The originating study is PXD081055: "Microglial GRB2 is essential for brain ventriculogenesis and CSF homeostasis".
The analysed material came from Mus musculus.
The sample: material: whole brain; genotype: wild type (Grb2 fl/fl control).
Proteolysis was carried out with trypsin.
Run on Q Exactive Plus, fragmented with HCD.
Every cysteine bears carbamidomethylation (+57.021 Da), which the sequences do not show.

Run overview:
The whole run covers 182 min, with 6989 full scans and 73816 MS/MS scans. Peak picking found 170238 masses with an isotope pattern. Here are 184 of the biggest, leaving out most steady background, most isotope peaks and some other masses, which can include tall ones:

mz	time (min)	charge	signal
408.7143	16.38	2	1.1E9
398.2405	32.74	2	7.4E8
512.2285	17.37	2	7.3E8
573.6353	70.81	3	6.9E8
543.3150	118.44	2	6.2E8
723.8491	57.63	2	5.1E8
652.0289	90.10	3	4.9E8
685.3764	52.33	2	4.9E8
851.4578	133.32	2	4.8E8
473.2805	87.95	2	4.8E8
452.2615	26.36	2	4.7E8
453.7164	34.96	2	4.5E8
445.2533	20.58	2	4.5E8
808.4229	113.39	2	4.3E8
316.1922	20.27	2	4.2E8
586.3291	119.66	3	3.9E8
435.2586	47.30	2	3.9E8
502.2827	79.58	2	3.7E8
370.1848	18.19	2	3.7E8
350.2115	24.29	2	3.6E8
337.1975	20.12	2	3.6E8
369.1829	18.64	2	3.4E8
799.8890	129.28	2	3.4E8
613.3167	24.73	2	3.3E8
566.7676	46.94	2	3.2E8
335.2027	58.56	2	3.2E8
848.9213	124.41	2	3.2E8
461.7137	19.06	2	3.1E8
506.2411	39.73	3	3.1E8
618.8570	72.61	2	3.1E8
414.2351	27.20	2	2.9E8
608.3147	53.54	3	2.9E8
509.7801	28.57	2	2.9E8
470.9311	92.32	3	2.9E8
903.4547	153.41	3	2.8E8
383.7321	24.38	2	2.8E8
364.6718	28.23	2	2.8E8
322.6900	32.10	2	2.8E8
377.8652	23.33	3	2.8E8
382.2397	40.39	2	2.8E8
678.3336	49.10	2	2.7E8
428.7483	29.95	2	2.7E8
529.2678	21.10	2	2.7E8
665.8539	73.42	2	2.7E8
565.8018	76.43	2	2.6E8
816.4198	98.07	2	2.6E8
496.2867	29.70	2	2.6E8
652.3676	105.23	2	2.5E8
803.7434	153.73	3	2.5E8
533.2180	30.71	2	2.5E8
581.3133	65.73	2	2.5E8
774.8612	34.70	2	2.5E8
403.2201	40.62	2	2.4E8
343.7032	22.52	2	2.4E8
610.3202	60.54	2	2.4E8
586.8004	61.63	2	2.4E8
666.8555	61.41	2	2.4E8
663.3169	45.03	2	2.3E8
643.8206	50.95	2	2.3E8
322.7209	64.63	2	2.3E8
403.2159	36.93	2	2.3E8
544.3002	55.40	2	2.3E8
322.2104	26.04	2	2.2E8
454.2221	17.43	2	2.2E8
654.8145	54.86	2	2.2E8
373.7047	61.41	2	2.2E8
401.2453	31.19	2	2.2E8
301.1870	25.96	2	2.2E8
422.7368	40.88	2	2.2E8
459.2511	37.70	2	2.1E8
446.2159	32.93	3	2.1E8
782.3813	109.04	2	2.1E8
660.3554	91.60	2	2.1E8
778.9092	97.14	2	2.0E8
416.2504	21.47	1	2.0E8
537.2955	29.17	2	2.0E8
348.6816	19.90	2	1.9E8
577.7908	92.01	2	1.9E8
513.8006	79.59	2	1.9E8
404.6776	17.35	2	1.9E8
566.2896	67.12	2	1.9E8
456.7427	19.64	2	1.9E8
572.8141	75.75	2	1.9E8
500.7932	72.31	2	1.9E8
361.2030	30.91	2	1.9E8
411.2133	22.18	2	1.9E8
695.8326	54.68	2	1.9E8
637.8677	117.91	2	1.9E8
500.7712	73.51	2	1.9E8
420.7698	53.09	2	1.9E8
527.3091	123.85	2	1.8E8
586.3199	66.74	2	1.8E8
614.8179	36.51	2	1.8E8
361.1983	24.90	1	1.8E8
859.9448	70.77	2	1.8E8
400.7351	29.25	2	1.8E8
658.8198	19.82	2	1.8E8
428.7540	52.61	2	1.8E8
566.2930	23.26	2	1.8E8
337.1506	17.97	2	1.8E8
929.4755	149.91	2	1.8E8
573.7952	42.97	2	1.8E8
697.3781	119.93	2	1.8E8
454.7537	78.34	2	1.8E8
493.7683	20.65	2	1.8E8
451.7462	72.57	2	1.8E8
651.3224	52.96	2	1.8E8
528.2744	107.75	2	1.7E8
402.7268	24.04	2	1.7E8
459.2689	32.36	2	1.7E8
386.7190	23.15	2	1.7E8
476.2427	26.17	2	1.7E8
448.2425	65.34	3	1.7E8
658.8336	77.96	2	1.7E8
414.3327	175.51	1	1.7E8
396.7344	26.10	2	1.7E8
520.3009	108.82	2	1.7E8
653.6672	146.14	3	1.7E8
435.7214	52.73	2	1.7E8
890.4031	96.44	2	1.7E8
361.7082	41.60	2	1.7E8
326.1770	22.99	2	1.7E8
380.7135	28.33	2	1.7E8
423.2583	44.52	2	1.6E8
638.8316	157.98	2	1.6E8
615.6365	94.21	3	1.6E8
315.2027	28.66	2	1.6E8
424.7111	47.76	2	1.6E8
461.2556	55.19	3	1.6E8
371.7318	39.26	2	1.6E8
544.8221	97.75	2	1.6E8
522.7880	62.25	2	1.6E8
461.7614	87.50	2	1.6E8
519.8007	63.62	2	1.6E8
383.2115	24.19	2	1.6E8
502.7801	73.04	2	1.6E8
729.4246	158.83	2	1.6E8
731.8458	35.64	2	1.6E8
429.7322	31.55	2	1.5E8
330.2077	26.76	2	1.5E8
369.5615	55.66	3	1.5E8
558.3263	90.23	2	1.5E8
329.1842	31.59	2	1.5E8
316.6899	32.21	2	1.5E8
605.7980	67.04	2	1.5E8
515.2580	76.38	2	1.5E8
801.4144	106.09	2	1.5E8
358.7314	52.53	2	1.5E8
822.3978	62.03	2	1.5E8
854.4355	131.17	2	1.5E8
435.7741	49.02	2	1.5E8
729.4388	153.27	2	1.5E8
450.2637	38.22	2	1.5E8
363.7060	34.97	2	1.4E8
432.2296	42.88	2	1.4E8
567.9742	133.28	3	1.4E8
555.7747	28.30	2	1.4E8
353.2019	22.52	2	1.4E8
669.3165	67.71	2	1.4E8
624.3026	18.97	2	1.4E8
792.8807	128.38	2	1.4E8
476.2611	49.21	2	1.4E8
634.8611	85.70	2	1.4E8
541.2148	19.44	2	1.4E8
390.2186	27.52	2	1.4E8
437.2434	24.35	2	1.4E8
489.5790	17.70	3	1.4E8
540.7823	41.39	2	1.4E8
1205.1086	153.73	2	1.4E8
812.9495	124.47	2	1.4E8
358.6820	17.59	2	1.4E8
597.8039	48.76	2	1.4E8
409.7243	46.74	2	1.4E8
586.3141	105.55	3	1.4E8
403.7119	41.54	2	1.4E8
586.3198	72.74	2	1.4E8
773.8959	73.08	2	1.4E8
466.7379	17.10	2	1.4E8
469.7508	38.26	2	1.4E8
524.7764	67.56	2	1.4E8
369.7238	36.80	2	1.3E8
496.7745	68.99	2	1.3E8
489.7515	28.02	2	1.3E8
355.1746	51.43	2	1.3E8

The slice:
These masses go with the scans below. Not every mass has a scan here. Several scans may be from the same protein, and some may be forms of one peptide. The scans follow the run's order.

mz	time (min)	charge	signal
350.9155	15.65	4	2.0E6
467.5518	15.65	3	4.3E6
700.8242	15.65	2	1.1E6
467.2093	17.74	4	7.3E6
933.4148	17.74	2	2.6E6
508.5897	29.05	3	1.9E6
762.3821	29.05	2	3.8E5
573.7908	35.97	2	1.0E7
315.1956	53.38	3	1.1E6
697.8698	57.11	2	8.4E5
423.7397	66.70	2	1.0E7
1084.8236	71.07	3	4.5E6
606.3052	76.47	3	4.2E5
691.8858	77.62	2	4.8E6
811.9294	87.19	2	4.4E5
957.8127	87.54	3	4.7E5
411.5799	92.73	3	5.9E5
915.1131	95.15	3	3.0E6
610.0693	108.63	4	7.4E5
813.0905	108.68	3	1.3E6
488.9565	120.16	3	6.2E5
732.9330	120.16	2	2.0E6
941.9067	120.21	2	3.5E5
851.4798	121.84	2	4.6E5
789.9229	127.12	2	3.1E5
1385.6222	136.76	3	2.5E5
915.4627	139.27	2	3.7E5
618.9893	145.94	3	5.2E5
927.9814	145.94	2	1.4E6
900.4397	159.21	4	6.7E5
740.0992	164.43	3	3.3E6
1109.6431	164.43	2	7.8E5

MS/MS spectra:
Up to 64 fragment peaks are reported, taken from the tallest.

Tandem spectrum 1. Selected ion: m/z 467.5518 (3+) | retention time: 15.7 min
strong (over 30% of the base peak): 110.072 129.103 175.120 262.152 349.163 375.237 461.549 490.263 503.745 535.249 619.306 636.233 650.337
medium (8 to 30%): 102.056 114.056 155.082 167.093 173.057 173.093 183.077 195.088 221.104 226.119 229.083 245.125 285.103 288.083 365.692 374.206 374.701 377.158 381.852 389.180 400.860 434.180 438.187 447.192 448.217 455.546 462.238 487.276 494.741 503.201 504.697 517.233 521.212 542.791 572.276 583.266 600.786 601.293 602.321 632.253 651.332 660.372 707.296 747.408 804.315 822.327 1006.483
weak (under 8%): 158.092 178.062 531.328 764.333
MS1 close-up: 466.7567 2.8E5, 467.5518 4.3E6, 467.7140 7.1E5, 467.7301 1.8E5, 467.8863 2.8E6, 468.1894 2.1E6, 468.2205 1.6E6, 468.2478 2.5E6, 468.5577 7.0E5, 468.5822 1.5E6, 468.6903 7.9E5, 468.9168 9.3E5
Peak identities: y1 +R 175.120 | y2 +S 262.152 | y3 +I 375.237 | y4 +D 490.263 | y5 +E 619.306 | y6 +K 747.408 | y6(2+) 374.206 | y9 +GSD 1006.483 | y9(2+) 503.745 | y10(2+) +H 572.276 | y10(3+) 381.852 | y11(2+) +G 600.786 | y11(3+) 400.860 | y1-NH3 158.092 | y2-NH3 245.125 | y5-H2O 601.293 | y6-NH3(2+) 365.692 | y9-H2O(2+) 494.741 | b2-H2O 183.077 | b4-H2O 377.158 | b5-H2O 434.180 | b6-H2O 521.212 | b7-H2O 636.233 | b8-H2O 764.333 | b9-H2O(2+) 447.192 | a1 102.056 | a2 173.093 | precursor-H2O(3+) 461.549 | int. GH-CO 167.093 | int. GH 195.088 | imm(H) 110.072
Peptide call: EAGHGSDKEDISR
ID confidence: 99%
From: Plasma membrane calcium-transporting ATPase 4 (Atp2b4, Q6Q477)

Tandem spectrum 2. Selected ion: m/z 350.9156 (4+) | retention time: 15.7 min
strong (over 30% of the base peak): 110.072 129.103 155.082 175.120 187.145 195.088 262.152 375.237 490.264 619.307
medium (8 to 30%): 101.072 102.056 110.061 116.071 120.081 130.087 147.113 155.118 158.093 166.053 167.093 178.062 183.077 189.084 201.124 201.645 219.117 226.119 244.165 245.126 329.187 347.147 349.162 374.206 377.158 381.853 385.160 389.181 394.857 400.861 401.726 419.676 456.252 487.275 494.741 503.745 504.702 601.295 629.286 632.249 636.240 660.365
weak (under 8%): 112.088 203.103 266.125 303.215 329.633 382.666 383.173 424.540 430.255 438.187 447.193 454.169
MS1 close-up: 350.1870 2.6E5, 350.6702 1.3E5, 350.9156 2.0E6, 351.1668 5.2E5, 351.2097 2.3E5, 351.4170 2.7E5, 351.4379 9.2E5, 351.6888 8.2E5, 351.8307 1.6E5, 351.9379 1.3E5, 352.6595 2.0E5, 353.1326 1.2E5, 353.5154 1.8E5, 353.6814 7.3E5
The same neutral mass as scan 1, at another charge and at about the same time. The peaks in common include scan 1's y2, y3, y4, y5, y6(2+), y9(2+), y10(3+) and y11(3+).
Peak identities: y1 +R 175.120 | y2 +S 262.152 | y3 +I 375.237 | y4 +D 490.264 | y5 +E 619.307 | y6(2+) +K 374.206 | y9(2+) +GSD 503.745 | y10(3+) +H 381.853 | y11(3+) +G 400.861 | y12(3+) +A 424.540 | y1-NH3 158.093 | y2-NH3 245.126 | y5-H2O 601.295 | y9-H2O(2+) 494.741 | b2-H2O 183.077 | b4-H2O 377.158 | b4-H2O(2+) 189.084 | b7-H2O 636.240 | b9-H2O(2+) 447.193 | b10-H2O(2+) 504.702 | a1 102.056 | int. GH-CO 167.093 | int. GH 195.088 | int. IS 201.124 | int. AGH 266.125 | imm(H) 110.072 | imm(R-NH3) 112.088
Peptide call: EAGHGSDKEDISR
ID confidence: 99%
From: Plasma membrane calcium-transporting ATPase 4 (Atp2b4, Q6Q477)

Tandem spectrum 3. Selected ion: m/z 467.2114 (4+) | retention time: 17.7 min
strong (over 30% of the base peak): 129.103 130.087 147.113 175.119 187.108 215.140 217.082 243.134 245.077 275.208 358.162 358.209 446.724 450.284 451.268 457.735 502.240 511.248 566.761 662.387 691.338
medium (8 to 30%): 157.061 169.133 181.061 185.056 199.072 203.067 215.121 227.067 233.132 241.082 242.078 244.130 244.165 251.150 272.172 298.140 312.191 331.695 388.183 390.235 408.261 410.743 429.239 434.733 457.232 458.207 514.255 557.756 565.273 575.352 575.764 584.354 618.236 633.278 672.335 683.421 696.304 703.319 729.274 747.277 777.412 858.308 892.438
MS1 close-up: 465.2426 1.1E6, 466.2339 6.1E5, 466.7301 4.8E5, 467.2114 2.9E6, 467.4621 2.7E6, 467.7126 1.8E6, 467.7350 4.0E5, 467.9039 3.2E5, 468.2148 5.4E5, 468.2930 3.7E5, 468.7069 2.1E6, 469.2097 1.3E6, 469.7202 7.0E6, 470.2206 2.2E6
Peak identities: y1 +K 147.113 | y2 +K 275.208 | y3 +D 390.235 | y5 +GK 575.352 | y6 +S 662.387 | y6(2+) 331.695 | y7 +D 777.412 | y8 +D 892.438 | y8(2+) 446.724 | y9(2+) +E 511.248 | y10(2+) +E 575.764 | y11(2+) +D 633.278 | b2 +IE 243.134 | b3 +D 358.162 | b4 +V 457.232 | b5 +G 514.255 | y1-H2O 129.103 | y1-NH3 130.087 | y3-NH3(2+) 187.108 | y9-H2O(2+) 502.240 | y10-H2O(2+) 566.761 | y13-H2O(2+) 696.304 | a2 215.140 | a4 429.239 | int. SD-H2O 185.056 | int. SD 203.067 | int. ED-CO 217.082 | int. ED-H2O 227.067 | int. KD 244.130 | int. ED 245.077 | int. DSGK 388.183
Peptide call: IEDVGSDEEDDSGKDKK
ID confidence: 99%
From: Heat shock protein HSP 90-beta (Hsp90ab1, P11499)

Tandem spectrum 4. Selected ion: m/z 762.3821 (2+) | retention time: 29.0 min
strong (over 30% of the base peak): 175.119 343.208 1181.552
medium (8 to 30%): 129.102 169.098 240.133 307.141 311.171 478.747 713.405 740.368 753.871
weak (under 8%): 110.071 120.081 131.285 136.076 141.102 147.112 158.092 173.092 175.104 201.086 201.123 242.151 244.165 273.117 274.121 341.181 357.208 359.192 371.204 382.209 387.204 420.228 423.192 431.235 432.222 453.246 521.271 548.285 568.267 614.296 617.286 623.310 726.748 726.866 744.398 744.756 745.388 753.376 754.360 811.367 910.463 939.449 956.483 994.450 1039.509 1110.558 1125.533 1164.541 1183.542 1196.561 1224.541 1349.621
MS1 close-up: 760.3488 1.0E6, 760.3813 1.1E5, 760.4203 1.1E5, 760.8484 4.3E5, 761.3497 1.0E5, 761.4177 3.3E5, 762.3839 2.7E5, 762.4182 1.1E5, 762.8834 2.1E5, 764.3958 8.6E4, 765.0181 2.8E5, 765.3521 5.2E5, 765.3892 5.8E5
Peak identities: y1 +R 175.119 | y3 +PA 343.208 | y6 +VRD 713.405 | y9 +AGD 956.483 | y9(2+) 478.747 | y15(2+) 726.866 | b2 +AP 169.098 | b3 +A 240.133 | b4 +A 311.171 | b5 +A 382.209 | b6 +A 453.246 | b7 +D 568.267 | b10 +AGD 811.367 | b13 +VRD 1181.552 | b15 +PA 1349.621 | y1-NH3 158.092 | y9-NH3 939.449 | y11-NH3 1125.533 | y12-NH3 1196.561 | b13-NH3 1164.541 | a2 141.102 | precursor-H2O(2+) 753.376 | precursor-NH3(2+) 753.871 | int. DVR 371.204
Peptide call: APAAAADAGDVRDPAR
ID confidence: 99%
From: Uncharacterized protein C1orf198 homolog (Q8C3W1)

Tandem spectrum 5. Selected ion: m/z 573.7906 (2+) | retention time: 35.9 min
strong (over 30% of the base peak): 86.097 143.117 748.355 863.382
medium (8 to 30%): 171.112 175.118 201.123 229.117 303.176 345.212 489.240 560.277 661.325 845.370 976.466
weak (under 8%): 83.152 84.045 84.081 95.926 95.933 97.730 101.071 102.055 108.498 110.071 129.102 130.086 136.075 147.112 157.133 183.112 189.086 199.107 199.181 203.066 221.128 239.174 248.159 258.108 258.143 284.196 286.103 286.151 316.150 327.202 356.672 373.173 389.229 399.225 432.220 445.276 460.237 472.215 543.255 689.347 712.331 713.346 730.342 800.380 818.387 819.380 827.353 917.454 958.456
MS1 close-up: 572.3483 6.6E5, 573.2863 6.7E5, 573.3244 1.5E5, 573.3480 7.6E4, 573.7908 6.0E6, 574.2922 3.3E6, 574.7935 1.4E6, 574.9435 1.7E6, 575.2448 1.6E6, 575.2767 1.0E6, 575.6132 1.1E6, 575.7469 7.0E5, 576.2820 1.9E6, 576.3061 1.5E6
Peak identities: y1 +R 175.118 | y2 +Q 303.176 | y3 +E 432.220 | y4 +G 489.240 | y5 +A 560.277 | y6 +T 661.325 | y7 +S 748.355 | y8 +D 863.382 | y9 +I 976.466 | b2 +GI 171.112 | b3 +I 284.196 | b4 +D 399.225 | y2-NH3 286.151 | y4-NH3 472.215 | y5-NH3 543.255 | y7-H2O 730.342 | y8-H2O 845.370 | y9-H2O 958.456 | a2 143.117 | int. ST 189.086 | int. ID-CO 201.123 | int. DS 203.066 | int. ID 229.117 | int. EQ 258.108 | int. IDS 316.150 | imm(E-H2O) 84.045 | imm(L/I) 86.097 | imm(Q) 101.071 | imm(E) 102.055
Peptide call: GIIDSTAGEQR
ID confidence: 99%
From: Plasma membrane calcium-transporting ATPase 4 (Atp2b4, Q6Q477)

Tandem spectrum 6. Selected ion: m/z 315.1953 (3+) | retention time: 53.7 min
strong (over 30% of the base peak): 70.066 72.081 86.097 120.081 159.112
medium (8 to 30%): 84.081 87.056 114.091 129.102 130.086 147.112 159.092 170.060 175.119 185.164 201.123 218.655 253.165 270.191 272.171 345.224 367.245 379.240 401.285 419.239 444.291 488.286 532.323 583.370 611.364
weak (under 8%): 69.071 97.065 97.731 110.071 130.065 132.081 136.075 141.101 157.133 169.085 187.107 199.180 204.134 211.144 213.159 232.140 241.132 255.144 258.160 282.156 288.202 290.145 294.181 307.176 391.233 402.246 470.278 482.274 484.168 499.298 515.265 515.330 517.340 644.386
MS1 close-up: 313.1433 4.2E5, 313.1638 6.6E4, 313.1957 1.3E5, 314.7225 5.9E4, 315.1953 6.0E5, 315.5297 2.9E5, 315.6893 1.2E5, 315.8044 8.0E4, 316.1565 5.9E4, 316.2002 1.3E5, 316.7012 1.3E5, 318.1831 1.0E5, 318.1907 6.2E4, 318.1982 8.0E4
Peak identities: y1 +K 147.112 | y2 +F 294.181 | y3 +P 391.233 | y4 +P 488.286 | y5 +R 644.386 | y6(2+) +I 379.240 | b2 +SV 187.107 | y1-H2O 129.102 | y1-NH3 130.086 | y4-H2O 470.278 | a2 159.112 | int. VI-CO 185.164 | int. VI 213.159 | int. IR 270.191 | int. IRP 367.245 | imm(P) 70.066 | imm(V) 72.081 | imm(K-NH3) 84.081 | imm(L/I) 86.097 | imm(F) 120.081
Peptide call: SVIRPPFK
ID confidence: 99%
From: Dynactin subunit 5 (Dctn5, Q9QZB9)

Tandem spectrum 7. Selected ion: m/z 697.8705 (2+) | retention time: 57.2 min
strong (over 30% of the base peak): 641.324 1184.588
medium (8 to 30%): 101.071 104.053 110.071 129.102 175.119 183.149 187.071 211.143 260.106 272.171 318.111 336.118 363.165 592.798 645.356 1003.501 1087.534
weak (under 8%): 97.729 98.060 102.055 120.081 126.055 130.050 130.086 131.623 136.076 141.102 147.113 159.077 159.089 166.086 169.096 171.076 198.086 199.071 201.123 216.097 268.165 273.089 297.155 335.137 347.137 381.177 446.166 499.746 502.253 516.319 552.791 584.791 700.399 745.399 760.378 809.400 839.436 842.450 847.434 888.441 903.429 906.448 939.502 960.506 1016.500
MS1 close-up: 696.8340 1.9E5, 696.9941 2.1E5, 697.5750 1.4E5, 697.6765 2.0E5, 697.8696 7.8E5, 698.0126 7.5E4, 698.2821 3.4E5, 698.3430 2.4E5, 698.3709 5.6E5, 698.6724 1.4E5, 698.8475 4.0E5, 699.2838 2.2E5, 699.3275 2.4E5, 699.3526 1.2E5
Peak identities: y1 +R 175.119 | y5 645.356 | y6 +D 760.378 | y7 +Q 888.441 | y8 +Q 1016.500 | y9 +A 1087.534 | y10 +P 1184.588 | y10(2+) 592.798 | y11(2+) +P 641.324 | b2 +LP 211.143 | y8-H2O(2+) 499.746 | a2 183.149 | int. PA-CO 141.102 | int. PA 169.096 | int. PAQ 297.155 | imm(Q) 101.071 | imm(E) 102.055
Peptide call: LPPAQQDEIIDR
ID confidence: 99%
From: Uncharacterized protein C1orf198 homolog (Q8C3W1)

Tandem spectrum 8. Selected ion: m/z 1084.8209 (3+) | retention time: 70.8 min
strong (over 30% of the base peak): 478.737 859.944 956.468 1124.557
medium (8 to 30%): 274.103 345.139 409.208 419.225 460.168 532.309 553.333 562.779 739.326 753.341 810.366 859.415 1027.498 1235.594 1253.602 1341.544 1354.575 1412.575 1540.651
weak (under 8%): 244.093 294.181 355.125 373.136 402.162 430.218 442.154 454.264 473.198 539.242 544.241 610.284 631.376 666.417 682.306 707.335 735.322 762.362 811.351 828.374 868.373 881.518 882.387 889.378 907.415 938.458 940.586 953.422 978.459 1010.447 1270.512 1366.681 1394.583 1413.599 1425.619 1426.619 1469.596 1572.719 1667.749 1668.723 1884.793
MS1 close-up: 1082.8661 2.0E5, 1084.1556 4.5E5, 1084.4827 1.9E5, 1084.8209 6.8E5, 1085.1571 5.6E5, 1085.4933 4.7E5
Peak identities: -
Peptide call: no peptide assigned

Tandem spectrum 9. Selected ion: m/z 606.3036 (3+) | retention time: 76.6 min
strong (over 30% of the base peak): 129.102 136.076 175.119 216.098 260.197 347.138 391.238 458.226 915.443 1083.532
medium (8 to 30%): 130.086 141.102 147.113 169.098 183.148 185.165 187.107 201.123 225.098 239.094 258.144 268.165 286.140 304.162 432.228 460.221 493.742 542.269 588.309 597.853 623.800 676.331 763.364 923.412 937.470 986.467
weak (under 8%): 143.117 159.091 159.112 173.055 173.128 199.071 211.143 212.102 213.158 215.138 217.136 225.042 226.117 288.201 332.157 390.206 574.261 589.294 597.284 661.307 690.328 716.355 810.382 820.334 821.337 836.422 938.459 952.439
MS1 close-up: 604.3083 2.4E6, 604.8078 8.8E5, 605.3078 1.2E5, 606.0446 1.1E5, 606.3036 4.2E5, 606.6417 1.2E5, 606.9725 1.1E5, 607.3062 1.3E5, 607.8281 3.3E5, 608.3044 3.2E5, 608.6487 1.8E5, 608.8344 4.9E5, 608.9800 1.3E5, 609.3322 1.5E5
Peak identities: y1 +R 175.119 | y5 690.328 | y7 +PQ 915.443 | y7(2+) 458.226 | y8 +A 986.467 | y8(2+) 493.742 | y9 +P 1083.532 | y9(2+) 542.269 | y10(2+) +Y 623.800 | b2 +DG 173.055 | b3 +L 286.140 | b7-H2O 716.355 | a3 258.144 | int. YPA 332.157 | int. APQY 460.221 | imm(Y) 136.076
Peptide call: DGLVSVYPAPQYQSHR
ID confidence: 99%
From: Synapse differentiation-inducing gene protein 1 (Syndig1, A2ANU3)

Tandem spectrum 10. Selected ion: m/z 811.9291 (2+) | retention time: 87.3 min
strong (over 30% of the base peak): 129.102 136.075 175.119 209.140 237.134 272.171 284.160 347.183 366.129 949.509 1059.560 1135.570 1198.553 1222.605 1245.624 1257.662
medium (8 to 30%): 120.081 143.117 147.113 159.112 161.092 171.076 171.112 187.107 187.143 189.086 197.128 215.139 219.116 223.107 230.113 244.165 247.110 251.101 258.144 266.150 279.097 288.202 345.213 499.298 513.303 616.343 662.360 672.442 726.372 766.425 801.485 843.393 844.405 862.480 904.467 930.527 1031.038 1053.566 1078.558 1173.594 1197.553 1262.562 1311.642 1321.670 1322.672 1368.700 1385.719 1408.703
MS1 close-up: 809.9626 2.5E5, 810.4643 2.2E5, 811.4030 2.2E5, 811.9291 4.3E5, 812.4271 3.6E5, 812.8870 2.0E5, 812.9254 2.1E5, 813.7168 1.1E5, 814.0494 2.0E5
Peak identities: y1 +R 175.119 | y2 +P 272.171 | y4 +NL 499.298 | y5 +Y 662.360 | y7 +SL 862.480 | y8 +S 949.509 | y9 +E 1078.558 | y10 +G 1135.570 | y11 +S 1222.605 | y12 +V 1321.670 | y13 +S 1408.703 | b2 +LT 215.139 | b2-H2O 197.128 | b3-H2O 284.160 | a2 187.143 | imm(Y) 136.075 | y12 13C 1322.672
Peptide call: LTSVSGESSLYNLPR
ID confidence: 90%
From: GRB2-associated-binding protein 1 (Gab1, Q9QYY0)

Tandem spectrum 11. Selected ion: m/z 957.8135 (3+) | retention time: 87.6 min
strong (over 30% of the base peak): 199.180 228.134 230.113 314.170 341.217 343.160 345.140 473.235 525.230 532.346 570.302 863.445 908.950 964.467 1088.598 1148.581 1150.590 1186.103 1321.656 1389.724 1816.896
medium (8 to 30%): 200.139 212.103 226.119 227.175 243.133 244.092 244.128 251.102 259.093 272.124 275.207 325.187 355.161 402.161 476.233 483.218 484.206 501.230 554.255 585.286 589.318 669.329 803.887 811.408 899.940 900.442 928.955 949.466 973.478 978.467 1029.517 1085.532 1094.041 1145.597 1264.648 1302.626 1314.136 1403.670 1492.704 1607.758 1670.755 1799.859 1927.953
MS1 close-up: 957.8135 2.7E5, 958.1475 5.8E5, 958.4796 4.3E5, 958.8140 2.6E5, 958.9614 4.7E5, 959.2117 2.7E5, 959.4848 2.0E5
Peak identities: y2 +KK 275.207 | y4 +KE 532.346 | y7 +SED 863.445 | y8 +D 978.467 | y10 +GL 1148.581 | y13 +SQE 1492.704 | y14(2+) +N 803.887 | y16 +PL 1816.896 | y16(2+) 908.950 | y18(2+) +IQ 1029.517 | y19(2+) +E 1094.041 | y20(2+) +L 1150.590 | y21(2+) +A 1186.103 | y24(2+) +DGV 1321.656 | b2 +TQ 230.113 | b3 +D 345.140 | b4 +G 402.161 | b5 +V 501.230 | y16-NH3 1799.859 | y16-H2O(2+) 899.940 | y16-NH3(2+) 900.442 | y17-NH3(2+) 964.467 | y19-NH3(2+) 1085.532 | b2-H2O 212.103 | b5-H2O 483.218 | b5-NH3 484.206 | b6-H2O 554.255 | a5 473.235 | int. LN-CO 200.139 | int. QP 226.119 | int. LN 228.134 | int. LE 243.133 | int. QD 244.092 | int. DK 244.128 | int. DGV 272.124 | int. ALE 314.170 | int. PLN 325.187 | int. GVAL 341.217 | int. DGVA 343.160
Peptide call: TQDGVALEIQPLNSQEGLDSEDKEKK
ID confidence: 99%
From: Plasma membrane calcium-transporting ATPase 4 (Atp2b4, Q6Q477)

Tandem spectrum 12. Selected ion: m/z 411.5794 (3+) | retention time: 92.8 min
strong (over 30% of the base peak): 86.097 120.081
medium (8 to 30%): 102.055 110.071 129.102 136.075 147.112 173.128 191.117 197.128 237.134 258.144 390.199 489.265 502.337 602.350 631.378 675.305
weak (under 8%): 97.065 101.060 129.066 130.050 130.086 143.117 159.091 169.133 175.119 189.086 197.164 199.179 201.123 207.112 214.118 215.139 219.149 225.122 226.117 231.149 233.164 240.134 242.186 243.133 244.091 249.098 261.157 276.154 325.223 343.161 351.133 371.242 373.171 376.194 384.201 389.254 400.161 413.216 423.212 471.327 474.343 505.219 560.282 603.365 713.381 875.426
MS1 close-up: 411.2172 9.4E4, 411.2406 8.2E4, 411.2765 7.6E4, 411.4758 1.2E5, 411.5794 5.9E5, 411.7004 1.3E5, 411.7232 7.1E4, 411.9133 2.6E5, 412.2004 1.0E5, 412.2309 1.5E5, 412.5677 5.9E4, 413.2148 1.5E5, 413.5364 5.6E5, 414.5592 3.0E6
Peak identities: y1 +K 147.112 | y2 +E 276.154 | y3 +N 390.199 | y4 +V 489.265 | y5 +I 602.350 | b2 +KL 242.186 | b3 +F 389.254 | b4 +L 502.337 | b5 +E 631.378 | y1-H2O 129.102 | y1-NH3 130.086 | y2-H2O 258.144 | y3-NH3 373.171 | y6-H2O 713.381 | b3-H2O 371.242 | a4 474.343 | int. VN 214.118 | int. LE-CO 215.139 | int. LE-H2O 225.122 | int. LF-CO 233.164 | int. LE 243.133 | int. NE 244.091 | int. LF 261.157 | int. VNE 343.161 | imm(L/I) 86.097 | imm(E) 102.055 | imm(F) 120.081
Peptide call: KLFLEIVNEK
ID confidence: 99%
From: Monoacylglycerol lipase ABHD6 (Abhd6, Q8R2Y0)

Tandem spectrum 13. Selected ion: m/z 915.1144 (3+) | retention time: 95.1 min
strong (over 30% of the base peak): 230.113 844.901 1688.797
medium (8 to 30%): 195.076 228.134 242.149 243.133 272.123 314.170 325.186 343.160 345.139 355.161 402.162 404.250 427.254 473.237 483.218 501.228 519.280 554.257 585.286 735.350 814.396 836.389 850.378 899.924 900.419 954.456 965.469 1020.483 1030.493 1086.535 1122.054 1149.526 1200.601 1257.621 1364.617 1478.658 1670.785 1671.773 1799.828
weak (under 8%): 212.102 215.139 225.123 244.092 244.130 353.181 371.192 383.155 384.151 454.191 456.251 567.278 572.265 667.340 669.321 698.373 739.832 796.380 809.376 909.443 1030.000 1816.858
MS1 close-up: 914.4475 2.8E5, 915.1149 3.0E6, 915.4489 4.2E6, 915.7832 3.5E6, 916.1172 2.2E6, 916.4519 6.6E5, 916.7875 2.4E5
Compared with scan 11, the neutral mass is about 128.10 Da lighter. The peaks in common include that scan's b2, b3, b4 and b5. Moved by the same mass: that scan's y4 to 404.250 (y3 here), y7 to 735.350 (y6 here), y8 to 850.378 (y7 here), y10 to 1020.483 (y9 here), y13 to 1364.617 (y12 here).
Peak identities: y3 +KEK 404.250 | y4 +D 519.280 | y6 +SE 735.350 | y7 +D 850.378 | y9 +GL 1020.483 | y10 +E 1149.526 | y12 +SQ 1364.617 | y13 +N 1478.658 | y13(2+) 739.832 | y14(2+) +L 796.380 | y15 +P 1688.797 | y15(2+) 844.901 | y16 +Q 1816.858 | y17(2+) +I 965.469 | y18(2+) +E 1030.000 | y19(2+) +L 1086.535 | y20(2+) +A 1122.054 | y23(2+) +DGV 1257.621 | b2 +TQ 230.113 | b3 +D 345.139 | b4 +G 402.162 | b5 +V 501.228 | b6 +A 572.265 | b8 +LE 814.396 | y15-H2O 1670.785 | y15-NH3 1671.773 | y15-NH3(2+) 836.389 | y16-NH3 1799.828 | y16-H2O(2+) 899.924 | y16-NH3(2+) 900.419 | b2-H2O 212.102 | b4-H2O 384.151 | b5-H2O 483.218 | b6-H2O 554.257 | b7-H2O 667.340 | a5 473.237 | precursor-NH3(3+) 909.443 | int. LE-CO 215.139 | int. LE-H2O 225.123 | int. LN 228.134 | int. IQ 242.149 | int. LE 243.133 | int. QD 244.092 | int. DK 244.130 | int. DGV 272.123 | int. ALE 314.170 | int. PLN 325.186 | int. DGVA 343.160 | int. EIQ-H2O 353.181 | int. EIQ 371.192 | int. ALEI 427.254 | int. PLNSQE 669.321 | y18(2+) 13C 1030.493
Peptide call: TQDGVALEIQPLNSQEGLDSEDKEK
ID confidence: 99%
From: Plasma membrane calcium-transporting ATPase 4 (Atp2b4, Q6Q477)

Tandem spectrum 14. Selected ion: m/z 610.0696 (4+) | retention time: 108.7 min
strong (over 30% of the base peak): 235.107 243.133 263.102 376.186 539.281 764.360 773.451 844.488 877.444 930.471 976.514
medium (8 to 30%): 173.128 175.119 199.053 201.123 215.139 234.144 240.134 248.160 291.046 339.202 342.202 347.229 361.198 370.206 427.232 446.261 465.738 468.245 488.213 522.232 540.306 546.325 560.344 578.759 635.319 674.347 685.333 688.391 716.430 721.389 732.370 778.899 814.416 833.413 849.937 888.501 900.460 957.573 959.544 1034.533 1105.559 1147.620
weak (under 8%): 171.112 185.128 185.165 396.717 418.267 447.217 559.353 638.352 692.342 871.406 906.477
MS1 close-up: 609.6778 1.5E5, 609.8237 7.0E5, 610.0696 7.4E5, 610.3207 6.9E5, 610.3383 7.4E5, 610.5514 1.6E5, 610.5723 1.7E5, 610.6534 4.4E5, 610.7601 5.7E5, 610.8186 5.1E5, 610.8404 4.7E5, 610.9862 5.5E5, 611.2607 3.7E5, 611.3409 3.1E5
Peak identities: y2 +TK 248.160 | y3 +V 347.229 | y6 +TDE 692.342 | y8 +TL 906.477 | y9 +Q 1034.533 | y10 +I 1147.620 | y14(2+) 778.899 | y15(2+) +A 814.416 | y16(2+) +A 849.937 | y17(2+) +T 900.460 | b3 +PAA 240.134 | b4 +V 339.202 | b5 +E 468.245 | b6 +A 539.281 | b7 +V 638.352 | y19-H2O(2+) 976.514 | b8-H2O 721.389
Peptide call: PAAVEAVTAAGSQHIQTLTDEVTK
ID confidence: 99%
From: Methionine--tRNA ligase, cytoplasmic (Mars1, Q68FL6)

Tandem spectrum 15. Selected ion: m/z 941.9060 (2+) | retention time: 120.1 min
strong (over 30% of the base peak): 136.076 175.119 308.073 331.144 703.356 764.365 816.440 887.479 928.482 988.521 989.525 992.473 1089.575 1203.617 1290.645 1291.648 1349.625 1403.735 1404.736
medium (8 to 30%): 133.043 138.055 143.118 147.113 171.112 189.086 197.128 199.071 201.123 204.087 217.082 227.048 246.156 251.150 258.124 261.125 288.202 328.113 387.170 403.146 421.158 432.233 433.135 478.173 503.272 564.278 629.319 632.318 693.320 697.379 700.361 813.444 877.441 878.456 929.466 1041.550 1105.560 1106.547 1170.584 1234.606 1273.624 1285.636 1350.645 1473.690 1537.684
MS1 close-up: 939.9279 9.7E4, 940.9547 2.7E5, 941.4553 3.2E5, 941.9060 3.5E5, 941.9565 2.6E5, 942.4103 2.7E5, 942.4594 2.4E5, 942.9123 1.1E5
Peak identities: y1 +R 175.119 | y2 +L 288.202 | y4 +M[Oxidation]E 564.278 | y5 +E 693.320 | y6 +A 764.365 | y7 +L 877.441 | y8 +D 992.473 | y9 +I 1105.560 | y10 +E 1234.606 | y11 +D 1349.625 | y13 +GM 1537.684 | b2 +DT 217.082 | b4 +EG 403.146 | y6-CH4SO 700.361 | y7-CH4SO 813.444 | y9-CH4SO 1041.550 | y13-CH4SO 1473.690 | b2-H2O 199.071 | b3-H2O 328.113 | a2 189.086 | int. EGMD 433.135
Peptide call: DTEGMDEIDLAEM[Oxidation]ELR
ID confidence: 99%
From: Plasma membrane calcium-transporting ATPase 4 (Atp2b4, Q6Q477)
Apparently also in the isolation window: AVCM[Oxidation]LSNTTAIAEAWAR, 2+, precursor 940.95. Ions: b2 171.112 | y2 246.156 | b3 331.144 | y3 432.233 | y4 503.272 | y5 632.318 | y6 703.356 | y7 816.440 | y8 887.479 | y9 988.521 | y10 1089.575 | y11 1203.617 | y12 1290.645 | y13 1403.735

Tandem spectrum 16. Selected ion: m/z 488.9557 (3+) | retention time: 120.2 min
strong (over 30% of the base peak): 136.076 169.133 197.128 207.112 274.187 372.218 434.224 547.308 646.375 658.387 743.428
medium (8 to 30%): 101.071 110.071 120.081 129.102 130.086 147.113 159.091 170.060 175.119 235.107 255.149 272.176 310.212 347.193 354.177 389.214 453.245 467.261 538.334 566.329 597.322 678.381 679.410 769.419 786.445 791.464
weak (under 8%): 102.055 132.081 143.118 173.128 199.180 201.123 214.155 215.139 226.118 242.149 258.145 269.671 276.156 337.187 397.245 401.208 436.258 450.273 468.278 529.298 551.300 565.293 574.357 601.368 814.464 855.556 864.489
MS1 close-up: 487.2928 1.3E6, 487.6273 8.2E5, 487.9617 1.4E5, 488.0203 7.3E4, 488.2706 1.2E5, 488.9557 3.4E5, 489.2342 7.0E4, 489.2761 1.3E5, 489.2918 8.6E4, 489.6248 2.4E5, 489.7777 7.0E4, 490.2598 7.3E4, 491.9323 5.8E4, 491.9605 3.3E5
Peak identities: y1 +R 175.119 | y2 +V 274.187 | y3 +D 389.214 | y5 +LV 601.368 | y6 +G 658.387 | y7 +Q 786.445 | y8(2+) +L 450.273 | b2 +VP 197.128 | b4 +QQ 453.245 | b5 +I 566.329 | b6 +L 679.410 | b8 +QG 864.489 | y7-NH3 769.419 | a2 169.133 | a5 538.334 | int. PQQ 354.177 | int. PQQI 467.261 | imm(Q) 101.071
Peptide call: VPQQILQGLVDVR
ID confidence: 99%
From: Monoacylglycerol lipase ABHD6 (Abhd6, Q8R2Y0)

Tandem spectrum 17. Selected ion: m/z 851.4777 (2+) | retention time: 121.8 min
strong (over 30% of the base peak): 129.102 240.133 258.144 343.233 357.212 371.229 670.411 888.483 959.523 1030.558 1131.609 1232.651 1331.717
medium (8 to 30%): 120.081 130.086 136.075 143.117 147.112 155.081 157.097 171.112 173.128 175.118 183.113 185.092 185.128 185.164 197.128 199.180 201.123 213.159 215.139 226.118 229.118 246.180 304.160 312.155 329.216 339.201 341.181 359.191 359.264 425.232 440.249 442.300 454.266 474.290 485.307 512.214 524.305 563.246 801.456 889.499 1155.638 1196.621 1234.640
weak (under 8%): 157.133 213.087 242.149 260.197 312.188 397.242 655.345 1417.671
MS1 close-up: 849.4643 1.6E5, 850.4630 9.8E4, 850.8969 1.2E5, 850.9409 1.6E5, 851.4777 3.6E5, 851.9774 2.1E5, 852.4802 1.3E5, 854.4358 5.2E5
Peak identities: y1 +K 147.112 | y2 +V 246.180 | y3 +I 359.264 | y4 +D 474.290 | y6 +PV 670.411 | y7 +M 801.456 | y8 +S 888.483 | y9 +A 959.523 | y10 +A 1030.558 | y11 +T 1131.609 | y12 +T 1232.651 | y13 +V 1331.717 | b2 +IS 201.123 | b3 +G 258.144 | b4 +L 371.229 | y1-H2O 129.102 | y1-NH3 130.086 | b2-H2O 183.113 | b3-H2O 240.133 | a2 173.128 | a4 343.233 | int. GL-CO 143.117 | int. GL 171.112 | int. LV-CO 185.164 | int. PV 197.128 | int. LV 213.159 | int. DI 229.118 | int. PVD 312.155 | int. SGLV 357.212 | int. PVDIV 524.305
Peptide call: ISGLVTTAASMPVDIVK
ID confidence: 99%
From: Mitochondrial 2-oxoglutarate/malate carrier protein (Slc25a11, Q9CR62)

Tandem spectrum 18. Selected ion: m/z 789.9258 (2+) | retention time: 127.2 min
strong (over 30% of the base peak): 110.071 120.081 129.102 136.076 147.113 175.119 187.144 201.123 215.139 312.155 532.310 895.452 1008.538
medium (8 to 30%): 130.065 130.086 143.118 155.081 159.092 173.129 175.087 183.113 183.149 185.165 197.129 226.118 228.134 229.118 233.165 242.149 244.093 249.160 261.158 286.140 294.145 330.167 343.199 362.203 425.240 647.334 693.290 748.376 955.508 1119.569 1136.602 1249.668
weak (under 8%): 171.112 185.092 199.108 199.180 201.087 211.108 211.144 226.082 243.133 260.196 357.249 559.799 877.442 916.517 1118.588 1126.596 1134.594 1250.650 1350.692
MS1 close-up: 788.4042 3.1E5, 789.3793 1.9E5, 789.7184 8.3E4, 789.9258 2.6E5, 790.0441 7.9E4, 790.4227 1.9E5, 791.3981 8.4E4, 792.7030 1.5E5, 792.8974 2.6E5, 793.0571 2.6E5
Peak identities: y1 +K 147.113 | y2 +N 261.158 | y3 +T 362.203 | y5 +GI 532.310 | y6 +D 647.334 | y7 +T 748.376 | y8 +F 895.452 | y9 +L 1008.538 | y10 +Q 1136.602 | y11 +L 1249.668 | b2 +EV 229.118 | b3 +T 330.167 | y1-H2O 129.102 | y1-NH3 130.086 | y8-H2O 877.442 | y10-H2O 1118.588 | y10-NH3 1119.569 | y10-H2O(2+) 559.799 | b2-H2O 211.108 | b3-H2O 312.155 | b4-H2O 425.240 | a2 201.123 | int. GI-CO 143.118 | int. GI 171.112 | int. TL-CO 187.144 | int. TL-H2O 197.129 | int. TL 215.139 | int. LQ 242.149 | int. DGI 286.140 | int. TLQ 343.199 | imm(F) 120.081
Peptide call: EVTLQLFTDGITNK
ID confidence: 99%
From: Ethanolamine kinase 1 (Etnk1, Q9D4V0)

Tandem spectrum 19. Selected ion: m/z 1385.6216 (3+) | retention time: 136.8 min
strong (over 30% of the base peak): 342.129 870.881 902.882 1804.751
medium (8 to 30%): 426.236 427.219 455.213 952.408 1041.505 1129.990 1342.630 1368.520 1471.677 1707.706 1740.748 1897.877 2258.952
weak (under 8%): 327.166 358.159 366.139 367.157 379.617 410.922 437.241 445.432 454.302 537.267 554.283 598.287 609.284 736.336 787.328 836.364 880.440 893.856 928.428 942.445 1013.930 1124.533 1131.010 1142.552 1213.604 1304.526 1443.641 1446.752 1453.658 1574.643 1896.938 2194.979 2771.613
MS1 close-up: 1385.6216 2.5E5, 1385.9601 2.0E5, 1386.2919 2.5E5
Peak identities: y8 952.408 | y12 1368.520 | y15 +PLE 1707.706 | y16 +P 1804.751 | y16(2+) 902.882 | y20 2258.952 | y20(2+) 1129.990 | b5 454.302 | b9 942.445 | b10 +V 1041.505 | b11 +T 1142.552 | b12 +A 1213.604 | b13 +E 1342.630 | b14 +E 1471.677 | b19 1896.938 | y12-CH4SO 1304.526 | y16-CH4SO 1740.748 | y16-CH4SO(2+) 870.881 | b11-H2O 1124.533 | b14-H2O 1453.658 | int. PSAA 327.166 | int. PDE 342.129 | int. IDE 358.159 | int. PSAAV 426.236 | int. EIPP 437.241 | int. PDEI 455.213 | int. PPLEGD 609.284
Peptide call: LGLGIDEDEVTAEEPSAAVPDEIPPLEGDEDASRM[Oxidation]EEVD
ID confidence: 90%
From: Heat shock protein HSP 90-beta (Hsp90ab1, P11499)

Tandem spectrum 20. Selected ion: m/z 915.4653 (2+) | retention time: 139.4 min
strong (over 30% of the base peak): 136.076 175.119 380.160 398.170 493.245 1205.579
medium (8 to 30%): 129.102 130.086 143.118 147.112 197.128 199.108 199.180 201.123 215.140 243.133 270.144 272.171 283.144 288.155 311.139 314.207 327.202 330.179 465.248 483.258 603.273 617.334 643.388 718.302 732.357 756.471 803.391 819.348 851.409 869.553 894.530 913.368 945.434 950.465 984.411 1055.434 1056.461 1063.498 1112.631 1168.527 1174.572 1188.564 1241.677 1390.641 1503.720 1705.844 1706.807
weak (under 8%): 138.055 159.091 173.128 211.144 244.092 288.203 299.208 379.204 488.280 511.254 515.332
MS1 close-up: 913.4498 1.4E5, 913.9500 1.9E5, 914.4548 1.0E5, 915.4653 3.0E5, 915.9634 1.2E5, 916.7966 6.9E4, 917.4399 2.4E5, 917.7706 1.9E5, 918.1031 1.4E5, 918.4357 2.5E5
Peak identities: y1 +K 147.112 | y4 +NIN 488.280 | y5 +E 617.334 | y6 +D 732.357 | y7 +A 803.391 | y8 +F 950.465 | y11 +PTG 1205.579 | b2 +YF 311.139 | b3 +S 398.170 | b4 +L 511.254 | y1-H2O 129.102 | y1-NH3 130.086 | y11-NH3 1188.564 | b3-H2O 380.160 | b4-H2O 493.245 | a2 283.144 | a4 483.258 | int. SLI 314.207 | imm(Y) 136.076
Peptide call: YFSLIPTGFADENINK via the M+1 peak
ID confidence: 99%
From: Ethanolamine kinase 1 (Etnk1, Q9D4V0)

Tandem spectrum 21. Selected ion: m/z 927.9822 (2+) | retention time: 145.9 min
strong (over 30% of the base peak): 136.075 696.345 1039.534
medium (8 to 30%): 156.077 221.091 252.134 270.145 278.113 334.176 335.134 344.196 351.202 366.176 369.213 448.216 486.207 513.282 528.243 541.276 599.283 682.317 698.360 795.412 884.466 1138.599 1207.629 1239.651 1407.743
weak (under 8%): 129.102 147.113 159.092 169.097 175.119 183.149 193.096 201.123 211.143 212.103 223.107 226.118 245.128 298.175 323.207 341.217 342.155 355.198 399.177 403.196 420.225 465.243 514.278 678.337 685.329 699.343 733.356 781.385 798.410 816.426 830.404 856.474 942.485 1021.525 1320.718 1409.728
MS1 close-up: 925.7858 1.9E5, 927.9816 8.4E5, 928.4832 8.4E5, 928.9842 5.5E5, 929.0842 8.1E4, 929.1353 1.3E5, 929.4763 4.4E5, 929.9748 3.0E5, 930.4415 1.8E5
Peak identities: y1 +H 156.077 | y2 +W 342.155 | y3 +G 399.177 | y4 +S 486.207 | y6 +PI 696.345 | y7 +V 795.412 | y8 +F 942.485 | y9 +P 1039.534 | y10 +V 1138.599 | y11 +T 1239.651 | y13 +PA 1407.743 | b3 +IGY 334.176 | b4 +N 448.216 | b8 816.426 | y6-H2O 678.337 | y9-H2O 1021.525 | b5-NH3 528.243 | b7-H2O 699.343 | b8-H2O 798.410 | a4 420.225 | int. PA 169.097 | int. PI-CO 183.149 | int. GY-CO 193.096 | int. TV 201.123 | int. PI 211.143 | int. NP 212.103 | int. GY 221.091 | int. PF 245.128 | int. PAT-H2O 252.134 | int. PAT 270.145 | int. YN 278.113 | int. TVP 298.175 | int. GYN 335.134 | int. VPF 344.196 | int. PISG 355.198 | int. PATV 369.213 | int. PISGW 541.276 | imm(Y) 136.075 | imm(W) 159.092
Peptide call: IGYNPATVPFVPISGWH
ID confidence: 99%
From: Elongation factor 1-alpha 2 (Eef1a2, P62631)

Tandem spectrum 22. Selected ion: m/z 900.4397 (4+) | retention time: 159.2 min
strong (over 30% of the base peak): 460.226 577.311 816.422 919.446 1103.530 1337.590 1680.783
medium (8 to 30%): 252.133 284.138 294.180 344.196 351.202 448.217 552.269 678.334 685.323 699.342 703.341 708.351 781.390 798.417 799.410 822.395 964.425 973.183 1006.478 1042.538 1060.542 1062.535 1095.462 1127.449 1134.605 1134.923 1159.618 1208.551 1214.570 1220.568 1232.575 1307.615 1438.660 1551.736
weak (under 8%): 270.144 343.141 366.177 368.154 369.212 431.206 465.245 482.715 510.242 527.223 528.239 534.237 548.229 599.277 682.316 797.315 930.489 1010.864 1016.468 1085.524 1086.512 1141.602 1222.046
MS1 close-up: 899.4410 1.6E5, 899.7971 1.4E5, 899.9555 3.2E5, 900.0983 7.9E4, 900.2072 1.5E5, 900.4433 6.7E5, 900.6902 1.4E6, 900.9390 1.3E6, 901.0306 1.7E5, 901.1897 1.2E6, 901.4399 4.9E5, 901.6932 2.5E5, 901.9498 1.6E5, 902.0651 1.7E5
Peak identities: y2 +FK 294.180 | y4 +PW 577.311 | y5 +M 708.351 | y6 +N 822.395 | y7 +P 919.446 | y7(2+) 460.226 | y8 +S 1006.478 | y9 +P 1103.530 | y9(2+) 552.269 | y10 +E 1232.575 | y21(2+) 1220.568 | b4 448.217 | b8 816.422 | b10 +PF 1060.542 | b11 +V 1159.618 | y9-H2O 1085.524 | y9-NH3 1086.512 | y10-H2O 1214.570 | b5-NH3 528.239 | b6-NH3 599.277 | b7-H2O 699.342 | b8-H2O 798.417 | b10-H2O 1042.538 | b11-H2O 1141.602 | b29-NH3(2+) 1551.736 | int. PAT-H2O 252.133 | int. PAT 270.144 | int. PW 284.138 | int. PNM 343.141 | int. VPF 344.196 | int. PATV 369.212 | int. PWF 431.206 | int. PSPNM 527.223 | int. PISGWH 678.334
Peptide call: IGYNPATVPFVPISGWHGDNMLEPSPNMPWFK
ID confidence: 90%
From: Elongation factor 1-alpha 2 (Eef1a2, P62631)

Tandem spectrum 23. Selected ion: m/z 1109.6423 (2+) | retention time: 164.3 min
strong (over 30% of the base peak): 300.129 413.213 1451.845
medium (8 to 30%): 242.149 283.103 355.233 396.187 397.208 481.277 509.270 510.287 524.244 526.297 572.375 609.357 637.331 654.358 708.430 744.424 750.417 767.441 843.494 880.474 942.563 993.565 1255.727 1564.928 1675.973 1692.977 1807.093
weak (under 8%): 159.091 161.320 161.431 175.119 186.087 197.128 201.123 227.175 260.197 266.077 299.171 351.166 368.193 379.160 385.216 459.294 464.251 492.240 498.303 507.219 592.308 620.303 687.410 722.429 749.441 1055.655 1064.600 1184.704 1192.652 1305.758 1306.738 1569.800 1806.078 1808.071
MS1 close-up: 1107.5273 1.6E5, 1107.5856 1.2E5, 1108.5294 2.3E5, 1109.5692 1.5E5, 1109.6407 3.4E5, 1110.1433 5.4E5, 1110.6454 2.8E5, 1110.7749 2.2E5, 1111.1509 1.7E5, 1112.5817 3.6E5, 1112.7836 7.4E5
Peak identities: y2 +IK 260.197 | y4 +AQ 459.294 | y5 +I 572.375 | y6 +D 687.410 | y7 +G 744.424 | y8 +V 843.494 | y9 +V 942.563 | y10 +I 1055.655 | y11 +E 1184.704 | y12 +A 1255.727 | y14 +PV 1451.845 | y15 +L 1564.928 | y16 +Q 1692.977 | y17 +I 1806.078 | b3 +NGQ 300.129 | b4 +L 413.213 | b5 +I 526.297 | b6 +Q 654.358 | b7 +L 767.441 | y16-NH3 1675.973 | b3-NH3 283.103 | b4-NH3 396.187 | b5-NH3 509.270 | b6-NH3 637.331 | b7-H2O 749.441 | b7-NH3 750.417 | a5 498.303 | int. GQ 186.087 | int. PV 197.128 | int. LI 227.175 | int. QL 242.149 | int. GQL 299.171 | int. QLI 355.233 | int. PVAE 397.208 | int. PVAEIV 609.357 | y17 13C 1807.093
Peptide call: NGQLIQLPVAEIVVGDIAQIK
ID confidence: 99%
From: Plasma membrane calcium-transporting ATPase 4 (Atp2b4, Q6Q477)

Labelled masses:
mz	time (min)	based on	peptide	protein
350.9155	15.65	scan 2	EAGHGSDKEDISR	Atp2b4
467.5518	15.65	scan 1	EAGHGSDKEDISR	Atp2b4
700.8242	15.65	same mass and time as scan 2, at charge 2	EAGHGSDKEDISR	Atp2b4
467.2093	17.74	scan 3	IEDVGSDEEDDSGKDKK	Hsp90ab1
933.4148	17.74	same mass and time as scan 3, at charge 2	IEDVGSDEEDDSGKDKK	Hsp90ab1
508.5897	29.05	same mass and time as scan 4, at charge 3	APAAAADAGDVRDPAR	Uncharacterized protein C1orf198 homolog (Q8C3W1)
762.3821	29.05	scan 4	APAAAADAGDVRDPAR	Uncharacterized protein C1orf198 homolog (Q8C3W1)
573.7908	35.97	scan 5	GIIDSTAGEQR	Atp2b4
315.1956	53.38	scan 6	SVIRPPFK	Dctn5
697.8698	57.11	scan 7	LPPAQQDEIIDR	Uncharacterized protein C1orf198 homolog (Q8C3W1)
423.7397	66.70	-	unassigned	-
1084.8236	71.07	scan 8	unassigned	-
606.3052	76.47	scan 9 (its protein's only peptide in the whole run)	DGLVSVYPAPQYQSHR	Syndig1 (rests on one peptide)
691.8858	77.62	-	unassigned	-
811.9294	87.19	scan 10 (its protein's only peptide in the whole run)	LTSVSGESSLYNLPR	Gab1 (rests on one peptide)
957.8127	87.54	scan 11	TQDGVALEIQPLNSQEGLDSEDKEKK	Atp2b4
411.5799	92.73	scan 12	KLFLEIVNEK	Abhd6
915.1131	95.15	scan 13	TQDGVALEIQPLNSQEGLDSEDKEK	Atp2b4
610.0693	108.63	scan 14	PAAVEAVTAAGSQHIQTLTDEVTK	Mars1
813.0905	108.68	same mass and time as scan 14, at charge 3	PAAVEAVTAAGSQHIQTLTDEVTK	Mars1
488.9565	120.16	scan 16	VPQQILQGLVDVR	Abhd6
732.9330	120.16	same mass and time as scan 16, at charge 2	VPQQILQGLVDVR	Abhd6
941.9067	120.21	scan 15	DTEGMDEIDLAEM[Oxidation]ELR	Atp2b4
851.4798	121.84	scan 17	ISGLVTTAASMPVDIVK	Slc25a11
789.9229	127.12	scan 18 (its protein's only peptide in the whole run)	EVTLQLFTDGITNK	Etnk1 (rests on one peptide)
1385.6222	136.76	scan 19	LGLGIDEDEVTAEEPSAAVPDEIPPLEGDEDASRM[Oxidation]EEVD	Hsp90ab1
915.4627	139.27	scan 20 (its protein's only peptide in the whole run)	YFSLIPTGFADENINK via the M+1 peak	Etnk1 (rests on one peptide)
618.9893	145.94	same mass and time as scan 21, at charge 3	IGYNPATVPFVPISGWH	Eef1a2
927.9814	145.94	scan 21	IGYNPATVPFVPISGWH	Eef1a2
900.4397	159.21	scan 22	IGYNPATVPFVPISGWHGDNMLEPSPNMPWFK	Eef1a2
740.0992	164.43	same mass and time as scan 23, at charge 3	NGQLIQLPVAEIVVGDIAQIK	Atp2b4
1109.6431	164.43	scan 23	NGQLIQLPVAEIVVGDIAQIK	Atp2b4

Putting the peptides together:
- Scans 1, 2, 5, 11, 13, 15 and 23: 6 peptides of Plasma membrane calcium-transporting ATPase 4 (Atp2b4, Q6Q477). These scans cover residues 195-215, 316-341, 768-778 and 1060-1088 of its 1205 residues.
- Scans 3 and 19: 2 peptides of Heat shock protein HSP 90-beta (Hsp90ab1, P11499). These scans cover residues 250-266 and 686-724 of its 724 residues.
- Scans 4 and 7: 2 peptides of Uncharacterized protein C1orf198 homolog (Q8C3W1). These scans cover residues 61-72 and 79-94 of its 322 residues.
- Scans 12 and 16: 2 peptides of Monoacylglycerol lipase ABHD6 (Abhd6, Q8R2Y0). These scans cover residues 224-236 and 245-254 of its 336 residues.
- Scans 18 and 20: 2 peptides of Ethanolamine kinase 1 (Etnk1, Q9D4V0). These scans cover residues 48-61 and 170-185 of its 363 residues.
- Scans 21 and 22: 2 peptides of Elongation factor 1-alpha 2 (Eef1a2, P62631). These scans cover residues 181-212 of its 463 residues.